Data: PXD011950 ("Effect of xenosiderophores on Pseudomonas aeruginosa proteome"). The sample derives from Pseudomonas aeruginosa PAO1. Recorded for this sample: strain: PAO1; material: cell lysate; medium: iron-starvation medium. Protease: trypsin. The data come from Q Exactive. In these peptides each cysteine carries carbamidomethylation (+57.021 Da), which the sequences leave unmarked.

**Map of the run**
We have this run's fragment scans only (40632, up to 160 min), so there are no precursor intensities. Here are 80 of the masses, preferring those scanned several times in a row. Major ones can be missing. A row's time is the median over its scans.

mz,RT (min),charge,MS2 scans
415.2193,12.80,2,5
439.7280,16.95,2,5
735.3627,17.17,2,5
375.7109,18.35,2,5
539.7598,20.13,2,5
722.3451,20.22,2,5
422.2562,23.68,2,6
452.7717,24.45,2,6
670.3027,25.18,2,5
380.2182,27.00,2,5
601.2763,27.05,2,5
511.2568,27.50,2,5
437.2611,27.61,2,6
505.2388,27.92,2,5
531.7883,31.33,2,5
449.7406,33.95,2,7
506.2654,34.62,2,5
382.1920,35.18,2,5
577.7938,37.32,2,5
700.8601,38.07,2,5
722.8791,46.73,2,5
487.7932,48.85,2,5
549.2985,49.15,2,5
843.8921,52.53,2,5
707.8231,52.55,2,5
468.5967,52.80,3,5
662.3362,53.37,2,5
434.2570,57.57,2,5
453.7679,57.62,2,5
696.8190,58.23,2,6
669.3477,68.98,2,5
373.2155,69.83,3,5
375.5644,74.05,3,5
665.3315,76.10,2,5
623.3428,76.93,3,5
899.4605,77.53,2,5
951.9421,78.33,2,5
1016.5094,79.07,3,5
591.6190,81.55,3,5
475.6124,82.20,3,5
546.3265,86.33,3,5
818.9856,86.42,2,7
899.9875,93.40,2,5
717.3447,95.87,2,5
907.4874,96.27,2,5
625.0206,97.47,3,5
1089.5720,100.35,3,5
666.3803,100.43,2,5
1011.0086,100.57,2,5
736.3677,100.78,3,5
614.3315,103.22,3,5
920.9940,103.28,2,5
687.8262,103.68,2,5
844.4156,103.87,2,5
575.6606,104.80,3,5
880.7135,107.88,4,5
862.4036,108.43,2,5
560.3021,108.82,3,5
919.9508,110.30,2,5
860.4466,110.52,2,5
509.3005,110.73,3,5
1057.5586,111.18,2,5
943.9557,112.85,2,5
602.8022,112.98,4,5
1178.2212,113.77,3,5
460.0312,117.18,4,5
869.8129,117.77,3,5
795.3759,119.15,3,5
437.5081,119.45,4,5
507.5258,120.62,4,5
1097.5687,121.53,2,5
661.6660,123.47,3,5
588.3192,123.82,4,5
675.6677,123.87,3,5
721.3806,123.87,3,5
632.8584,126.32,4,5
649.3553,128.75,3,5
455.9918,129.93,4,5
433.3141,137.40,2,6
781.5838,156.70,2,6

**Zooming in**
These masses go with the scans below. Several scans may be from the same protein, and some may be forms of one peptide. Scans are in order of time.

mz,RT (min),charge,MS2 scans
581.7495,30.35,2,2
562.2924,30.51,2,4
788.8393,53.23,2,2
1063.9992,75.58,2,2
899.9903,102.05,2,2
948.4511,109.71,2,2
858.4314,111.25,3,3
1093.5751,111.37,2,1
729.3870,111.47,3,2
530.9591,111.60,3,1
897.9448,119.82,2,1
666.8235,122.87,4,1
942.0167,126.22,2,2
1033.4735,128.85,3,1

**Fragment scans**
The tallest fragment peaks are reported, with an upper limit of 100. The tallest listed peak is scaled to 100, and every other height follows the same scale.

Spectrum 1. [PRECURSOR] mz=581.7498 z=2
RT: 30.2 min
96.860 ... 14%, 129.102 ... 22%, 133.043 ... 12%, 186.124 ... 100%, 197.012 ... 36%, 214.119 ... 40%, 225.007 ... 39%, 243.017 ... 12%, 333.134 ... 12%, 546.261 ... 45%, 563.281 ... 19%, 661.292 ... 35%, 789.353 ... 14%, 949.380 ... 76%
Interpreted peaks:
y6 546.261
y7 +D 661.292
y8 +Q 789.353
y9 +C 949.380
b2 +NV 214.119
a2 186.124
immonium C(cam) 133.043
Possible peptides:
#1 NVCQDADAGGR, probable, 90%
From: DUF924 domain-containing protein (PA5109, Q9HU74)

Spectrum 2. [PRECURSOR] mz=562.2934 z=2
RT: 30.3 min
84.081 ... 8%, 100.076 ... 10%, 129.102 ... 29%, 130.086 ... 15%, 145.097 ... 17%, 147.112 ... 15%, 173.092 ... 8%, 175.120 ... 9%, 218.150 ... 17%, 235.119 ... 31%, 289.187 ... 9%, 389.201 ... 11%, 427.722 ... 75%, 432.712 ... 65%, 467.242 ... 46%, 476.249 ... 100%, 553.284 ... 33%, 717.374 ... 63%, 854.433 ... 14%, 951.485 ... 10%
Interpreted peaks:
y1 +K 147.112
y2 +A 218.150
y3 +A 289.187
y7 717.374
y8 +H 854.433
y8²⁺ 427.722
y9 +P 951.485
y9²⁺ 476.249
b2 +AT 173.092
y1-H2O 129.102
y1-NH3 130.086
y9-H2O²⁺ 467.242
a2 145.097
prec-H2O²⁺ 553.284
int PH 235.119
immonium K-NH3 84.081
Possible peptides:
#1 ATPHGEIEAAK, secure, 99%
From: Histidine/lysine/arginine/ornithine transport system permease protein HisM (aotM, G3XCZ5)

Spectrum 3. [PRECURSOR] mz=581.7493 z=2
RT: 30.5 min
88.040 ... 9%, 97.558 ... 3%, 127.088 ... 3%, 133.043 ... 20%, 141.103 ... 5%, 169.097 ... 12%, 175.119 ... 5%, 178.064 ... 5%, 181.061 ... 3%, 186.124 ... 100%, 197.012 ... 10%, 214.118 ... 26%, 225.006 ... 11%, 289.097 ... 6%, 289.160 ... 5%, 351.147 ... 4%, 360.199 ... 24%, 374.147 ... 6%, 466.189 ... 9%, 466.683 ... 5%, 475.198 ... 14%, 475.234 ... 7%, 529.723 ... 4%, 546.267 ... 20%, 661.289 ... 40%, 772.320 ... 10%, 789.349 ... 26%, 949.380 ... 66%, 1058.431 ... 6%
The same precursor as scan 1 and at about the same time. Recurring here: scan 1's b2, y6, y7, y8 and y9.
Interpreted peaks:
y1 +R 175.119
y3 +GG 289.160
y4 +A 360.199
y5 +D 475.234
y6 +A 546.267
y7 +D 661.289
y8 +Q 789.349
y9 +C 949.380
y9²⁺ 475.198
b2 +NV 214.118
b3 +C 374.147
y8-NH3 772.320
y9-H2O²⁺ 466.189
y9-NH3²⁺ 466.683
a2 186.124
int CQ 289.097
immonium D 88.040
immonium C(cam) 133.043
Possible peptides:
#1 NVCQDADAGGR, secure, 99%
From: DUF924 domain-containing protein (PA5109, Q9HU74)

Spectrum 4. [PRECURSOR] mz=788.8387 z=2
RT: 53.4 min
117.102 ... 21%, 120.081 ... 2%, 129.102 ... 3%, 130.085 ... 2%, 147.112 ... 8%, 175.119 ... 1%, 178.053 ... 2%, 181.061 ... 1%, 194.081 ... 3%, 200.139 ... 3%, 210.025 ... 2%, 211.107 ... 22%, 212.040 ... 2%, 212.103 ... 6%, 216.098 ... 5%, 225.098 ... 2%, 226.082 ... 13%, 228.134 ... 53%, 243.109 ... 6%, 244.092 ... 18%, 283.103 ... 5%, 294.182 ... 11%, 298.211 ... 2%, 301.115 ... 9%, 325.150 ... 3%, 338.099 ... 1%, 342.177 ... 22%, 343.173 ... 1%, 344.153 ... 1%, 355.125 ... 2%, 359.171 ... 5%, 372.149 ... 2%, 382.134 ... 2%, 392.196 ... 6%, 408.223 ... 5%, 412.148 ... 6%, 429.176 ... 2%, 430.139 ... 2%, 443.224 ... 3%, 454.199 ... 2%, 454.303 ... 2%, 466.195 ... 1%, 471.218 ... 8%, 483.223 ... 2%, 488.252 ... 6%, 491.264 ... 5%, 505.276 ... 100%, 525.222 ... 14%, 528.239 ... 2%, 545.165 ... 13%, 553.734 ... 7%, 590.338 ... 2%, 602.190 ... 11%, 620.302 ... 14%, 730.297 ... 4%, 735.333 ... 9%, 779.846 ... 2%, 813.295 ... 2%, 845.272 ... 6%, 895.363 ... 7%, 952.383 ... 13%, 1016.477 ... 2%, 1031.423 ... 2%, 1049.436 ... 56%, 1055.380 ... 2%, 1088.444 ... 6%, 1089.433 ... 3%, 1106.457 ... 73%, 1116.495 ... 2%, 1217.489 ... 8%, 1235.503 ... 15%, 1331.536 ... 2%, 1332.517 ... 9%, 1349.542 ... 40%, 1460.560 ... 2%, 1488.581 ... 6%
Interpreted peaks:
y1 +K 147.112
y2 +F 294.182
y3 +N 408.223
y4 +P 505.276
y5 +D 620.302
y6 +D 735.333
y7 +C 895.363
y8 +G 952.383
y9 +P 1049.436
y9²⁺ 525.222
y10 +G 1106.457
y10²⁺ 553.734
y11 +E 1235.503
y12 +N 1349.542
b2 +VQ 228.134
b3 +N 342.177
b4 +E 471.218
b5 +G 528.239
y1-H2O 129.102
y1-NH3 130.085
y4-NH3 488.252
y9-H2O 1031.423
y10-H2O 1088.444
y10-NH3 1089.433
y11-H2O 1217.489
y12-H2O 1331.536
y12-NH3 1332.517
y13-NH3 1460.560
y13-H2O²⁺ 730.297
b2-NH3 211.107
b3-NH3 325.150
b10-NH3 1055.380
a2 200.139
a4 443.224
int PN 212.103
int NE-CO 216.098
int NE-H2O 226.082
int QN 243.109
int NE 244.092
int NEG-H2O 283.103
int NEG 301.115
int PNF 359.171
int QNE 372.149
int QNEG 429.176
int PGCD 430.139
int PGCDD 545.165
immonium F 120.081
Possible peptides:
#1 VQNEGPGCDDPNFK, secure, 99%
From: Lipoprotein (PA1064, Q9I4R0)

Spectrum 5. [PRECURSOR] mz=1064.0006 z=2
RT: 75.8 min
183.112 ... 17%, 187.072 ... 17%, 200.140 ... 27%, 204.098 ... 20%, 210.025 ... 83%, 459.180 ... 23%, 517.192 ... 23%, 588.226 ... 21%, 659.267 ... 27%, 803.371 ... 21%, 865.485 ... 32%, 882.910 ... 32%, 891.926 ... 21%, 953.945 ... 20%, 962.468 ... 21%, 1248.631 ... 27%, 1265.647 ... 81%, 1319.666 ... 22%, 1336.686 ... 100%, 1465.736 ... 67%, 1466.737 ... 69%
Interpreted peaks:
y2 +AN 204.098
b8 865.485
b12 1265.647
b13 +A 1336.686
b14 +E 1465.736
b19²⁺ 962.468
y2-NH3 187.072
b12-NH3 1248.631
b13-NH3 1319.666
b17-NH3²⁺ 882.910
b19-NH3²⁺ 953.945
a2 200.140
b14 iso1 1466.737
Possible peptides:
#1 QVALERPAEEAAAESNDAAAN, probable, 90%
From: Glycerol-3-phosphate acyltransferase (plsB, Q9HXW7)

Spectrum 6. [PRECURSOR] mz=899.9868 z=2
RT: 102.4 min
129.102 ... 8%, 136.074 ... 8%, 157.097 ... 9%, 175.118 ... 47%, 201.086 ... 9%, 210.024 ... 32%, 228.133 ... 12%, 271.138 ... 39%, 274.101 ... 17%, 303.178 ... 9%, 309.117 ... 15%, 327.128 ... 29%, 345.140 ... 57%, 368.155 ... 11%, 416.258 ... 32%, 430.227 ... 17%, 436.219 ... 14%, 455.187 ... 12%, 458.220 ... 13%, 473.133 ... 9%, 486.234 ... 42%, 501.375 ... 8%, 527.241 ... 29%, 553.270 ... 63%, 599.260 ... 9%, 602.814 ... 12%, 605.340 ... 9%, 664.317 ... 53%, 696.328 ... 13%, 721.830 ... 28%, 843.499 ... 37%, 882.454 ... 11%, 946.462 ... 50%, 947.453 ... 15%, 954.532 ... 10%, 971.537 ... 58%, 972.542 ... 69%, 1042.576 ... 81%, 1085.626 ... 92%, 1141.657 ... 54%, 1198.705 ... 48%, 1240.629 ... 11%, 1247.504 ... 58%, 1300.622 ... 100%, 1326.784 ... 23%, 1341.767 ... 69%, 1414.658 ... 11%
Interpreted peaks:
y1 +R 175.118
y2 +Q 303.178
y3 +L 416.258
y7 843.499
y8 +E 972.542
y9 +L 1085.626
y10 +L 1198.705
y11 +Q 1326.784
b3 +ESQ 345.140
y8-H2O 954.532
b3-H2O 327.128
b4-H2O 455.187
b6-H2O 696.328
int LETN 458.220
Possible peptides:
#1 ESQQQLLETNLVLQR, secure, 99%
From: diguanylate cyclase (wspR, Q9HXT9)

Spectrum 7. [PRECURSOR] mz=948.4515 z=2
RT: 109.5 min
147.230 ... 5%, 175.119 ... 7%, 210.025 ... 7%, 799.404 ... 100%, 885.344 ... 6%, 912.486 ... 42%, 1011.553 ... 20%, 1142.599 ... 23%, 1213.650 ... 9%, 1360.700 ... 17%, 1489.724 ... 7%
Interpreted peaks:
y1 +R 175.119
y9 799.404
y10 +L 912.486
y11 +V 1011.553
y12 +M 1142.599
y14 +FA 1360.700
y15 +E 1489.724
b8 885.344
Possible peptides:
#1 YGGEEFAMVLPGTSPGGAR, probable, 90%
From: diguanylate cyclase (wspR, Q9HXT9)

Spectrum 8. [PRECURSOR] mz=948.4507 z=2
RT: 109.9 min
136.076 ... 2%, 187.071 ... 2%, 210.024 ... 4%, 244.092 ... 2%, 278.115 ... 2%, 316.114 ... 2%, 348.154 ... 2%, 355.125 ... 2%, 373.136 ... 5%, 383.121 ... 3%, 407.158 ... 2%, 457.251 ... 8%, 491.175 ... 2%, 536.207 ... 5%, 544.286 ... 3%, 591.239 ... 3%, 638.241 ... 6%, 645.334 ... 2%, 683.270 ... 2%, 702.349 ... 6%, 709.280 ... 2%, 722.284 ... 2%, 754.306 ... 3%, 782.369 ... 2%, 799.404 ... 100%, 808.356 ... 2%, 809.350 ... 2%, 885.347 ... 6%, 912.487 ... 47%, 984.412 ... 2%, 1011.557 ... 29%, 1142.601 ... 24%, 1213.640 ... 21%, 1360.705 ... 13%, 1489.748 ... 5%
Same precursor as scan 7 and at about the same time. The peaks in common include that scan's b8, y9, y10, y11, y12, y14 and y15.
Interpreted peaks:
y5 457.251
y6 +S 544.286
y7 +T 645.334
y8 +G 702.349
y9 +P 799.404
y10 +L 912.487
y11 +V 1011.557
y12 +M 1142.601
y13 +A 1213.640
y14 +F 1360.705
y15 +E 1489.748
b3 +YGG 278.115
b4 +E 407.158
b5 +E 536.207
b6 +F 683.270
b7 +A 754.306
b8 +M 885.347
b9 +V 984.412
y9-NH3 782.369
int GE 187.071
int GGE 244.092
int GEE 316.114
int EFA 348.154
int GGEE 373.136
immonium Y 136.076
Possible peptides:
#1 YGGEEFAMVLPGTSPGGAR, secure, 99%
From: diguanylate cyclase (wspR, Q9HXT9)

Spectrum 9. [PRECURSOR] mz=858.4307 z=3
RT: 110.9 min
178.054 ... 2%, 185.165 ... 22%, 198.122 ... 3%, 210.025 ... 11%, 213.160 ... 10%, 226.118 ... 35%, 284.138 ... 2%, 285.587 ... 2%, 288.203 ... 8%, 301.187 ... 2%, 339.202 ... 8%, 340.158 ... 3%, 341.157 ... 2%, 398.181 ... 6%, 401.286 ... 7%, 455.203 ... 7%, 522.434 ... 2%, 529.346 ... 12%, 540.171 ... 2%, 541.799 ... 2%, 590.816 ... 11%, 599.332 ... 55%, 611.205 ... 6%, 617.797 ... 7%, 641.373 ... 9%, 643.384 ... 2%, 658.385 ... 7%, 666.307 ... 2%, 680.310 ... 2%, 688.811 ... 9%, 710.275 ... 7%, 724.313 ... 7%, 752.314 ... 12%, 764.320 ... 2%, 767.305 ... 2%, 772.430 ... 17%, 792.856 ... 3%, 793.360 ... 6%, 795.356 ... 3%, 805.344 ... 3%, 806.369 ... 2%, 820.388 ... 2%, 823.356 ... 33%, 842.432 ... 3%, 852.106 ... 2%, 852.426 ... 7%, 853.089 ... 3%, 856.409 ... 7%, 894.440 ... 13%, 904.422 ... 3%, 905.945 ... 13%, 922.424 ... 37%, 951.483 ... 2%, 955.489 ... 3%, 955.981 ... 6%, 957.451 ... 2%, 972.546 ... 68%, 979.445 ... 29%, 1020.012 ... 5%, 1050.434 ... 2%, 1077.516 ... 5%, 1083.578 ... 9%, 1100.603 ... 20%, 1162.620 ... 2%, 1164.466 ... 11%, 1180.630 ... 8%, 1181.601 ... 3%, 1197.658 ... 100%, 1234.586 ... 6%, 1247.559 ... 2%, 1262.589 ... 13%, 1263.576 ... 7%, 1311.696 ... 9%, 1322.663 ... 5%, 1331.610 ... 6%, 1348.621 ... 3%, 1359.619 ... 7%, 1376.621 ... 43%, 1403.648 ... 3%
Interpreted peaks:
y2 +LR 288.203
y3 +L 401.286
y4 +Q 529.346
y5 +E 658.385
y6 +N 772.430
y8 +LS 972.546
y9 +Q 1100.603
y10 +P 1197.658
y10²⁺ 599.332
y11 +N 1311.696
b2 +VL 213.160
b7 752.314
b8 +A 823.356
b9 +V 922.424
b10 +G 979.445
b13 +PWN 1376.621
b13²⁺ 688.811
y7-NH3 842.432
y9-NH3 1083.578
y9-H2O²⁺ 541.799
y10-NH3 1180.630
y10-NH3²⁺ 590.816
b8-H2O 805.344
b9-H2O 904.422
b15-NH3²⁺ 792.856
a2 185.165
a8 795.356
a13 1348.621
prec-H2O³⁺ 852.426
int PQ-CO 198.122
int PQ 226.118
int PW 284.138
int PQL 339.202
int PWN 398.181
int GPWN 455.203
Possible peptides:
#1 VLDDDGHAVGPWNPQLSNEQLLR, secure, 99%
From: 2-oxoisovalerate dehydrogenase subunit alpha (bkdA1, Q9I1M2)

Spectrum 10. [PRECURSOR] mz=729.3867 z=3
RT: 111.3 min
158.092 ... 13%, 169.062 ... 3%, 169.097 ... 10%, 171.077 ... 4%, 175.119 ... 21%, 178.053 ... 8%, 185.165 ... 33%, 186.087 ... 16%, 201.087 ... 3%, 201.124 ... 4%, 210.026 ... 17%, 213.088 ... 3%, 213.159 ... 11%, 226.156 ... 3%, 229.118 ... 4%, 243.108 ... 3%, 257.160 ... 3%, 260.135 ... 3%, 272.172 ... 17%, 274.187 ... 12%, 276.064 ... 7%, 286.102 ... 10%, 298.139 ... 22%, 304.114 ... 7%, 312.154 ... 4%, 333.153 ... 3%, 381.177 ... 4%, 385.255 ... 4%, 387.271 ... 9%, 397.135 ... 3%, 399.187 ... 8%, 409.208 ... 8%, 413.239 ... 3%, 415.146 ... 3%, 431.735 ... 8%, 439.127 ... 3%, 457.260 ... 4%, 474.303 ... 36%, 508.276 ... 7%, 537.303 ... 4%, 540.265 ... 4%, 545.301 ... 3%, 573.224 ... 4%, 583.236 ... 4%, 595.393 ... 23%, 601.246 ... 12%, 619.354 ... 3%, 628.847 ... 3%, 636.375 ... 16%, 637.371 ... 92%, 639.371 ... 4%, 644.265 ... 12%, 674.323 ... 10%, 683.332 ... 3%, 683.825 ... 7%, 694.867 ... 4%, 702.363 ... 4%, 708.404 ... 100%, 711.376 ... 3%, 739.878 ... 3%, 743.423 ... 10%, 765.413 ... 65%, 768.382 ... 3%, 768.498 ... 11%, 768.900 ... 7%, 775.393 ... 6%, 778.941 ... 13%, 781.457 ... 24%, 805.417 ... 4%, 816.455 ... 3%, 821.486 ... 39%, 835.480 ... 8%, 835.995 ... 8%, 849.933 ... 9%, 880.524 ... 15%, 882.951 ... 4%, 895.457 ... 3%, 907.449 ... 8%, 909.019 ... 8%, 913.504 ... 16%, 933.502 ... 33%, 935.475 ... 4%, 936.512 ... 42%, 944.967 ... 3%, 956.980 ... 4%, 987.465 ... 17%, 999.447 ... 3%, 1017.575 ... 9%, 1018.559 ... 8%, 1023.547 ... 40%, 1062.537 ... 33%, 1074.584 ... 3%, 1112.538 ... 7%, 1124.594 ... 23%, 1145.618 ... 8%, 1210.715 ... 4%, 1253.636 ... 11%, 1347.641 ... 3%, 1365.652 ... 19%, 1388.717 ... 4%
Interpreted peaks:
y1 +R 175.119
y2 +V 274.187
y3 +L 387.271
y4 +S 474.303
y5 +Y 637.371
y6 +A 708.404
y7 +L 821.486
y8 +D 936.512
y9 +S 1023.547
y10 +T 1124.594
y11 +E 1253.636
b2 +KP 226.156
b5 +PVD 537.303
b6 +V 636.375
b7 +E 765.413
b8²⁺ +P 431.735
b9 +A 933.502
b10 +E 1062.537
b13 +TSD 1365.652
b13²⁺ 683.332
b14²⁺ +L 739.878
b15²⁺ +A 775.393
b18²⁺ +YSL 956.980
y1-NH3 158.092
y2-NH3 257.160
y13-H2O²⁺ 702.363
b13-H2O 1347.641
b13-H2O²⁺ 674.323
int PA 169.097
int LV-CO 185.165
int AE 201.087
int SL 201.124
int LV 213.159
int VE 229.118
int TSD-H2O 286.102
int EPA 298.139
int TSD 304.114
int PVD 312.154
int PAET 399.187
int PPVD 409.208
int PPVDV 508.276
int PVDVE 540.265
int PAETSD 601.246
Possible peptides:
#1 KPPVDVEPAETSDLAYSLVR, secure, 99%
From: 2-oxoisovalerate dehydrogenase subunit alpha (bkdA1, Q9I1M2)

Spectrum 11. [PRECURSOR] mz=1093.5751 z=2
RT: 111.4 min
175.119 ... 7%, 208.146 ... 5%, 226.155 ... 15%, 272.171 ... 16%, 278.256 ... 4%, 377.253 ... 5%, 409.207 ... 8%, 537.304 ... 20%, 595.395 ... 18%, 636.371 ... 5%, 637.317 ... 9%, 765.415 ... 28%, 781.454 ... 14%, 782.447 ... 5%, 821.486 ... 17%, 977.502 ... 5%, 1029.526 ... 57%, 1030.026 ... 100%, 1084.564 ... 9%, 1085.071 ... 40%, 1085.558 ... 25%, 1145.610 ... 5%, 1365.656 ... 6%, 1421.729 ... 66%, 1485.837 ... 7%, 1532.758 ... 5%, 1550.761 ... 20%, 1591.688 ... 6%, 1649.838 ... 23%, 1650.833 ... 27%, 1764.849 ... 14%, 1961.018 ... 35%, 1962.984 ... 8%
The same neutral mass as scan 10, in a different charge state and at about the same time. Recurring here: that scan's b2, b5, b6, b7, b13, y1 and y7.
Interpreted peaks:
y1 +R 175.119
y7 821.486
y13 1421.729
y14 +E 1550.761
y15 +V 1649.838
y16 +D 1764.849
y19²⁺ +PPV 1029.526
b2 +KP 226.155
b5 +PVD 537.304
b6 +V 636.371
b7 +E 765.415
b13 1365.656
b2-H2O 208.146
b15-NH3 1532.758
prec-H2O²⁺ 1084.564
int PPVD 409.207
int PPVDVE 637.317
y19²⁺ iso1 1030.026
y15 iso1 1650.833
Possible peptides:
#1 KPPVDVEPAETSDLAYSLVR, probable, 90%
From: 2-oxoisovalerate dehydrogenase subunit alpha (bkdA1, Q9I1M2)

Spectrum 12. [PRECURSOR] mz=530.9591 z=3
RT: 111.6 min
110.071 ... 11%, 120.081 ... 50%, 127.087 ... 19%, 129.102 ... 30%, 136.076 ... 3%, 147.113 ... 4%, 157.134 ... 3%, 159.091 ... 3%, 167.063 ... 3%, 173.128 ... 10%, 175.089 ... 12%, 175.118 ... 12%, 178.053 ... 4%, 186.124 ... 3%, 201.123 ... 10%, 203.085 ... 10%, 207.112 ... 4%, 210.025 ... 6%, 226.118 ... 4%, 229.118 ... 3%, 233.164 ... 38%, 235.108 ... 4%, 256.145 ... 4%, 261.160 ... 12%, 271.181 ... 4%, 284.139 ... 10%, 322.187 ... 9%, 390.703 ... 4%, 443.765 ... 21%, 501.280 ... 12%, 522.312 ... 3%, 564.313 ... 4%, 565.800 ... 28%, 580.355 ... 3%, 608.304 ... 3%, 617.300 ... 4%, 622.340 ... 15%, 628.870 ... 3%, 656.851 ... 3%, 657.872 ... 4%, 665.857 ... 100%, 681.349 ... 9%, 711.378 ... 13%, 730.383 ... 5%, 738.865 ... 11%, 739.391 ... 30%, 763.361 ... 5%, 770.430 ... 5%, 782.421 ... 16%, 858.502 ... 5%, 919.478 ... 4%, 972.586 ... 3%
Interpreted peaks:
y1 +R 175.118
y8²⁺ 443.765
y9²⁺ +D 501.280
y10²⁺ +E 565.800
y11²⁺ +I 622.340
y12²⁺ +S 665.857
y13²⁺ +F 739.391
b2 +LF 261.160
y7-NH3 770.430
y12-H2O²⁺ 656.851
y13-H2O²⁺ 730.383
a2 233.164
int SI-CO 173.128
int SI 201.123
int FS-CO 207.112
int FS 235.108
immonium F 120.081
Possible peptides:
#1 LFSIEDVANTGLRR, secure, 99%
From: Lipoprotein (PA1064, Q9I4R0)

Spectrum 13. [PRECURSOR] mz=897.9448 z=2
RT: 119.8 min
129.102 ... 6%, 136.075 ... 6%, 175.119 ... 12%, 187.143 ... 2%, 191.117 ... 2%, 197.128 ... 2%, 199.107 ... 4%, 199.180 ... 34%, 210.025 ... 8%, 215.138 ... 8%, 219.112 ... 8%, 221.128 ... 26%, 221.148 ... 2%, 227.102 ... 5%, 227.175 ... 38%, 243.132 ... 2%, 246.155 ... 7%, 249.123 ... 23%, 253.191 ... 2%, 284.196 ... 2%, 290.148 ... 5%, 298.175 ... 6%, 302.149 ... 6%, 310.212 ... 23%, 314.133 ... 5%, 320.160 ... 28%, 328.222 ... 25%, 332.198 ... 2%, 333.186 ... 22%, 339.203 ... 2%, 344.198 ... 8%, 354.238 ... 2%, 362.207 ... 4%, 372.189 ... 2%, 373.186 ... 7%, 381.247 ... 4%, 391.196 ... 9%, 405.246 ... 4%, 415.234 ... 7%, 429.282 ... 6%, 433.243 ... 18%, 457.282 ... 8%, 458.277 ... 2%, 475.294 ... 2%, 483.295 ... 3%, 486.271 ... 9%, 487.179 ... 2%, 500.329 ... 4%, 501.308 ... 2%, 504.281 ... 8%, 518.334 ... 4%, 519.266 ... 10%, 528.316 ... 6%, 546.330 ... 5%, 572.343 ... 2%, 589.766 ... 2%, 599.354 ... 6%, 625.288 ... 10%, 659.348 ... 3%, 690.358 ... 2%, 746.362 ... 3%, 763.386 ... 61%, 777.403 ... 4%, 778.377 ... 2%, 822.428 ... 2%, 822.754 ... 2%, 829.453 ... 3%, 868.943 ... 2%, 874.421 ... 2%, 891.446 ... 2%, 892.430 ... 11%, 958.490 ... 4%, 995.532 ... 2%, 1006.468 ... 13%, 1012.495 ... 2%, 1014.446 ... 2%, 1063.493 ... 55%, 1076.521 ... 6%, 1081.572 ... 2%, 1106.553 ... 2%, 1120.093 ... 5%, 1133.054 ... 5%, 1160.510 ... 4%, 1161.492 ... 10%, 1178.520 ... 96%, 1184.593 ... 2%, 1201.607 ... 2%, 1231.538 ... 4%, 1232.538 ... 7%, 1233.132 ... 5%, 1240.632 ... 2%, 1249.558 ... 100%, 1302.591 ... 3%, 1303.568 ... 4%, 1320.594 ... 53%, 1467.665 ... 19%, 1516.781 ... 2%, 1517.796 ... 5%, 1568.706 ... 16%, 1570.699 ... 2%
Interpreted peaks:
y1 +R 175.119
y2 +A 246.155
y3 +S 333.186
y4 +W 519.266
y6 +PF 763.386
y7 +E 892.430
y8 +N 1006.468
y9 +G 1063.493
y10 +N(deam) 1178.520
y10²⁺ 589.766
y11 +A 1249.558
y11²⁺ 625.288
y12 +A 1320.594
y13 +F 1467.665
y14 +T 1568.706
b2 +LL 227.175
b3 +T 328.222
b4 +F 475.294
b5 +A 546.330
y6-NH3 746.362
y7-H2O 874.421
y10-H2O 1160.510
y10-NH3 1161.492
y11-H2O 1231.538
y11-NH3 1232.538
y12-H2O 1302.591
y12-NH3 1303.568
b3-H2O 310.212
b4-H2O 457.282
b5-H2O 528.316
b6-H2O 599.354
a2 199.180
a5 518.334
int LT-CO 187.143
int FA-CO 191.117
int LT-H2O 197.128
int EP-CO 199.107
int LT 215.138
int FA 219.112
int TF-CO 221.128
int EP 227.102
int TF 249.123
int FAA 290.148
int TFA-H2O 302.149
int TFA 320.160
int LTF-H2O 344.198
int LTF 362.207
int TFAA 391.196
int LTFA 433.243
Possible peptides:
#1 LLTFAAN(deam)GNEPFWSAR, secure, 99%
From: Lipoprotein (PA1064, Q9I4R0)

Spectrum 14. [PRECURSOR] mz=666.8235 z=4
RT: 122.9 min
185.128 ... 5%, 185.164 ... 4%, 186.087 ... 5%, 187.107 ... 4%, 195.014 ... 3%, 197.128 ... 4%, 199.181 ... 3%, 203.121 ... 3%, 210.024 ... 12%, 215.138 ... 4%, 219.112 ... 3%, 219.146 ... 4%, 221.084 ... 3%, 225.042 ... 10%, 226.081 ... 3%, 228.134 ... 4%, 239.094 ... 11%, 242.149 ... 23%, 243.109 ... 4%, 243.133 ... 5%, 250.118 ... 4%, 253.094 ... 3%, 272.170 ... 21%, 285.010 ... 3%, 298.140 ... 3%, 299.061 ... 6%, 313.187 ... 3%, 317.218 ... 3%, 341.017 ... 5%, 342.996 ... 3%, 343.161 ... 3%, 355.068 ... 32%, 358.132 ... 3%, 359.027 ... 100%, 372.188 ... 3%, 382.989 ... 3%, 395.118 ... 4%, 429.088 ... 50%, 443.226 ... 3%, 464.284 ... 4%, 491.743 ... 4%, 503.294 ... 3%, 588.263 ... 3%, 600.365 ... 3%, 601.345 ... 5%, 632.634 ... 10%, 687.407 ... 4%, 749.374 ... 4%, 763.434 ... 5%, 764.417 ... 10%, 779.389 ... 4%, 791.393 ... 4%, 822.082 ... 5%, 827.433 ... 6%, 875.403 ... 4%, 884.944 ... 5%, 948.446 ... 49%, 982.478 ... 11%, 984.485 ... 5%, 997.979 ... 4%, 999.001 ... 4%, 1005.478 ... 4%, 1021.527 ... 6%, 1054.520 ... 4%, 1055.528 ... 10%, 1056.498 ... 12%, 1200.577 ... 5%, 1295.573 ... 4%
Interpreted peaks:
y3 +AVK 317.218
y4 +F 464.284
y5 +H 601.345
y8 +SMY 982.478
y8²⁺ 491.743
y10 +FA 1200.577
y16²⁺ 948.446
y16³⁺ 632.634
y17²⁺ +V 997.979
b3 +AAV 242.149
b4 +A 313.187
int QDV 343.161
int NQD 358.132
Possible peptides:
#1 AAVANQDVPQDHAFFASMYHFAVK, probable, 90%
From: LPS biosynthesis protein WbpG (wbpG, Q9HZ78)

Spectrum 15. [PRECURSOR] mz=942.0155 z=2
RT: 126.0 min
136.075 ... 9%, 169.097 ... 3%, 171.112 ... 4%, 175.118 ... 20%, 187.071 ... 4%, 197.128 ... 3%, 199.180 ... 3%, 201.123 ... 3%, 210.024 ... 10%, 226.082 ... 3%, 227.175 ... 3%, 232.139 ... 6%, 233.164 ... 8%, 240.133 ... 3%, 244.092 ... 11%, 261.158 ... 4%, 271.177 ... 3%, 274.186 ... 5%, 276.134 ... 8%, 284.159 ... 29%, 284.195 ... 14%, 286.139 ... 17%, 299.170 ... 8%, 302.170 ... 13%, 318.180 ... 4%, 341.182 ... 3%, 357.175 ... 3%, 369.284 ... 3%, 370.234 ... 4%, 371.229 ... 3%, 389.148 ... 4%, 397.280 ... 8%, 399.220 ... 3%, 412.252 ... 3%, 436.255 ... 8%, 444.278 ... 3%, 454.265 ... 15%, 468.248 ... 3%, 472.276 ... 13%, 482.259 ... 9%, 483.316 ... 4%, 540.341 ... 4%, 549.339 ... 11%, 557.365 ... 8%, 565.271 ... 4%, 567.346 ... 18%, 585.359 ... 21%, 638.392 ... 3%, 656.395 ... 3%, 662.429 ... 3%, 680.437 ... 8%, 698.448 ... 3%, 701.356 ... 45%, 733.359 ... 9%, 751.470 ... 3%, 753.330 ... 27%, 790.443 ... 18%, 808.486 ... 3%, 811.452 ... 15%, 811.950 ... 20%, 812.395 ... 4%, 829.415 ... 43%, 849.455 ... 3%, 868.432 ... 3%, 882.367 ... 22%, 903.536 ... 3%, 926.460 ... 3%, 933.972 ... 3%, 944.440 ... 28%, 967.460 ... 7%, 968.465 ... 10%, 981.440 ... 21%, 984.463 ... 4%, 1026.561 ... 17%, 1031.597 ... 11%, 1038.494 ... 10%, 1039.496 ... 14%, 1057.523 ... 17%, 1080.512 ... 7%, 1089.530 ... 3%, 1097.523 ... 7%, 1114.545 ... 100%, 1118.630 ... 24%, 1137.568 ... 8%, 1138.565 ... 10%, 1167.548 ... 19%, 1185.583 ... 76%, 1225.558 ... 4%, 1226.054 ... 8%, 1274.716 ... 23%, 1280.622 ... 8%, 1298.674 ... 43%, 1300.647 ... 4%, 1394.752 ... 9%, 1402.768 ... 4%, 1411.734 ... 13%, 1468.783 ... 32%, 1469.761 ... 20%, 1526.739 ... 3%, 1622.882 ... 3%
Interpreted peaks:
y1 +R 175.118
y2 +V 274.186
y7 701.356
y8 +Q 829.415
y9 +D 944.440
y10 +L 1057.523
y11 +G 1114.545
y12 +A 1185.583
y13 +L 1298.674
y15 +GL 1468.783
b3 +STL 302.170
b5 +LG 472.276
b6 +L 585.359
b7 +L 698.448
y8-NH3 812.395
y11-NH3 1097.523
b3-H2O 284.159
b5-H2O 454.265
b6-H2O 567.346
b7-H2O 680.437
b8-H2O 751.470
b9-H2O 808.486
a5 444.278
a6 557.365
int LG 171.112
int LL-CO 199.180
int LL 227.175
int DQ 244.092
int LLG 284.195
int LDQ 357.175
int LLGL 397.280
Possible peptides:
#1 STLLGLLAGLDQPSGGEVR, secure, 99%
From: Probable ATP-binding component of ABC transporter (PA2857, Q9HZY7)
Looks chimeric with: EGVITVEEGSGLENELSVVEGMQFDR/3 at m/z 941.78, with b2 187.071, b3 286.139, b4 399.220, y4 565.271, y6 753.330, y8 981.440, y9 1080.512, y10 1167.548, y11 1280.622

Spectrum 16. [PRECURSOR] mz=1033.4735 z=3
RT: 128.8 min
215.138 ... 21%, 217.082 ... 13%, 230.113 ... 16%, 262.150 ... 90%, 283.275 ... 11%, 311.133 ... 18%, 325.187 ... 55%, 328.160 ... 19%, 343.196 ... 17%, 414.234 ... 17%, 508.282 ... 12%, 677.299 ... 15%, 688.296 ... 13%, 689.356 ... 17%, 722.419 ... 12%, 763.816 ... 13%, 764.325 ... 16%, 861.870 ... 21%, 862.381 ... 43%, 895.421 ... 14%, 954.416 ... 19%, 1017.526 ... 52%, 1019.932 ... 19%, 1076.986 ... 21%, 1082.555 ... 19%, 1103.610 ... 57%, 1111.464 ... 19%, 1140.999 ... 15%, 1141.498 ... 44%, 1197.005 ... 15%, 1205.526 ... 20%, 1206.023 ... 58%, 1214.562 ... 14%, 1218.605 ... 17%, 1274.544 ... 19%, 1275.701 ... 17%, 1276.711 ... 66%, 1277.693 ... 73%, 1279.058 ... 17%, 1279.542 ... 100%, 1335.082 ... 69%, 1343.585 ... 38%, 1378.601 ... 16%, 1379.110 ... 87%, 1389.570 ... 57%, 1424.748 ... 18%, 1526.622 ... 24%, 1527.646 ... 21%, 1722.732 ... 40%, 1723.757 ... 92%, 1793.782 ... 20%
Interpreted peaks:
y2 +SR 262.150
y5 +NWD 677.299
y9 1111.464
y10 +Y 1274.544
y11 +D 1389.570
y12 +H 1526.622
y12²⁺ 763.816
y14 +PV 1722.732
y14²⁺ 861.870
y15 +A 1793.782
y16²⁺ +N 954.416
y17²⁺ +M 1019.932
y19²⁺ +EL 1140.999
y20²⁺ +E 1205.526
y21²⁺ +F 1279.058
y23²⁺ +AQ 1378.601
b2 +IT 215.138
b3 +Q 343.196
b4 +A 414.234
b6 +QF 689.356
y20-NH3²⁺ 1197.005
b3-H2O 325.187
int QAQ 328.160
y12²⁺ iso1 764.325
Possible peptides:
#1 ITQAQFEELMNAPVHDYSEFANWDSR, secure, 99%
From: LPS biosynthesis protein WbpG (wbpG, Q9HZ78)

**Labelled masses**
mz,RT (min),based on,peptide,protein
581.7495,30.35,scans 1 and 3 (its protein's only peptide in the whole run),NVCQDADAGGR,DUF924 domain-containing protein (Q9HU74) (rests on one peptide)
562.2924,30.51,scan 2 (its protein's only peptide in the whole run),ATPHGEIEAAK,aotM (rests on one peptide)
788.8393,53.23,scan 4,VQNEGPGCDDPNFK,Lipoprotein (Q9I4R0)
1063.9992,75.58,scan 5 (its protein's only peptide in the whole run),QVALERPAEEAAAESNDAAAN,plsB (rests on one peptide)
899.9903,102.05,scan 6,ESQQQLLETNLVLQR,wspR
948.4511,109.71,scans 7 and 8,YGGEEFAMVLPGTSPGGAR,wspR
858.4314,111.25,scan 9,VLDDDGHAVGPWNPQLSNEQLLR,bkdA1
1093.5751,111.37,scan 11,KPPVDVEPAETSDLAYSLVR,bkdA1
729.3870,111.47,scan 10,KPPVDVEPAETSDLAYSLVR,bkdA1
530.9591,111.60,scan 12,LFSIEDVANTGLRR,Lipoprotein (Q9I4R0)
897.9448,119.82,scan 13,LLTFAAN(deam)GNEPFWSAR,Lipoprotein (Q9I4R0)
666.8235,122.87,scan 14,AAVANQDVPQDHAFFASMYHFAVK,wbpG
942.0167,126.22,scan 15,STLLGLLAGLDQPSGGEVR,Probable ATP-binding component of ABC transporter (Q9HZY7)
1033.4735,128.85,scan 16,ITQAQFEELMNAPVHDYSEFANWDSR,wbpG

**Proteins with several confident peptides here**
- Scans 4, 12 and 13: 3 peptides of Lipoprotein (PA1064, Q9I4R0). These scans cover residues 55-68 and 109-138 of its 221 residues.
- Scans 6, 7 and 8: 2 peptides of diguanylate cyclase (wspR, Q9HXT9). These scans cover residues 155-169 and 250-268 of its 347 residues.
- Scans 9, 10 and 11: 2 peptides of 2-oxoisovalerate dehydrogenase subunit alpha (bkdA1, Q9I1M2). These scans cover residues 37-79 of its 410 residues.
- Scans 14 and 16: 2 peptides of LPS biosynthesis protein WbpG (wbpG, Q9HZ78). These scans cover residues 140-163 and 329-354 of its 377 residues.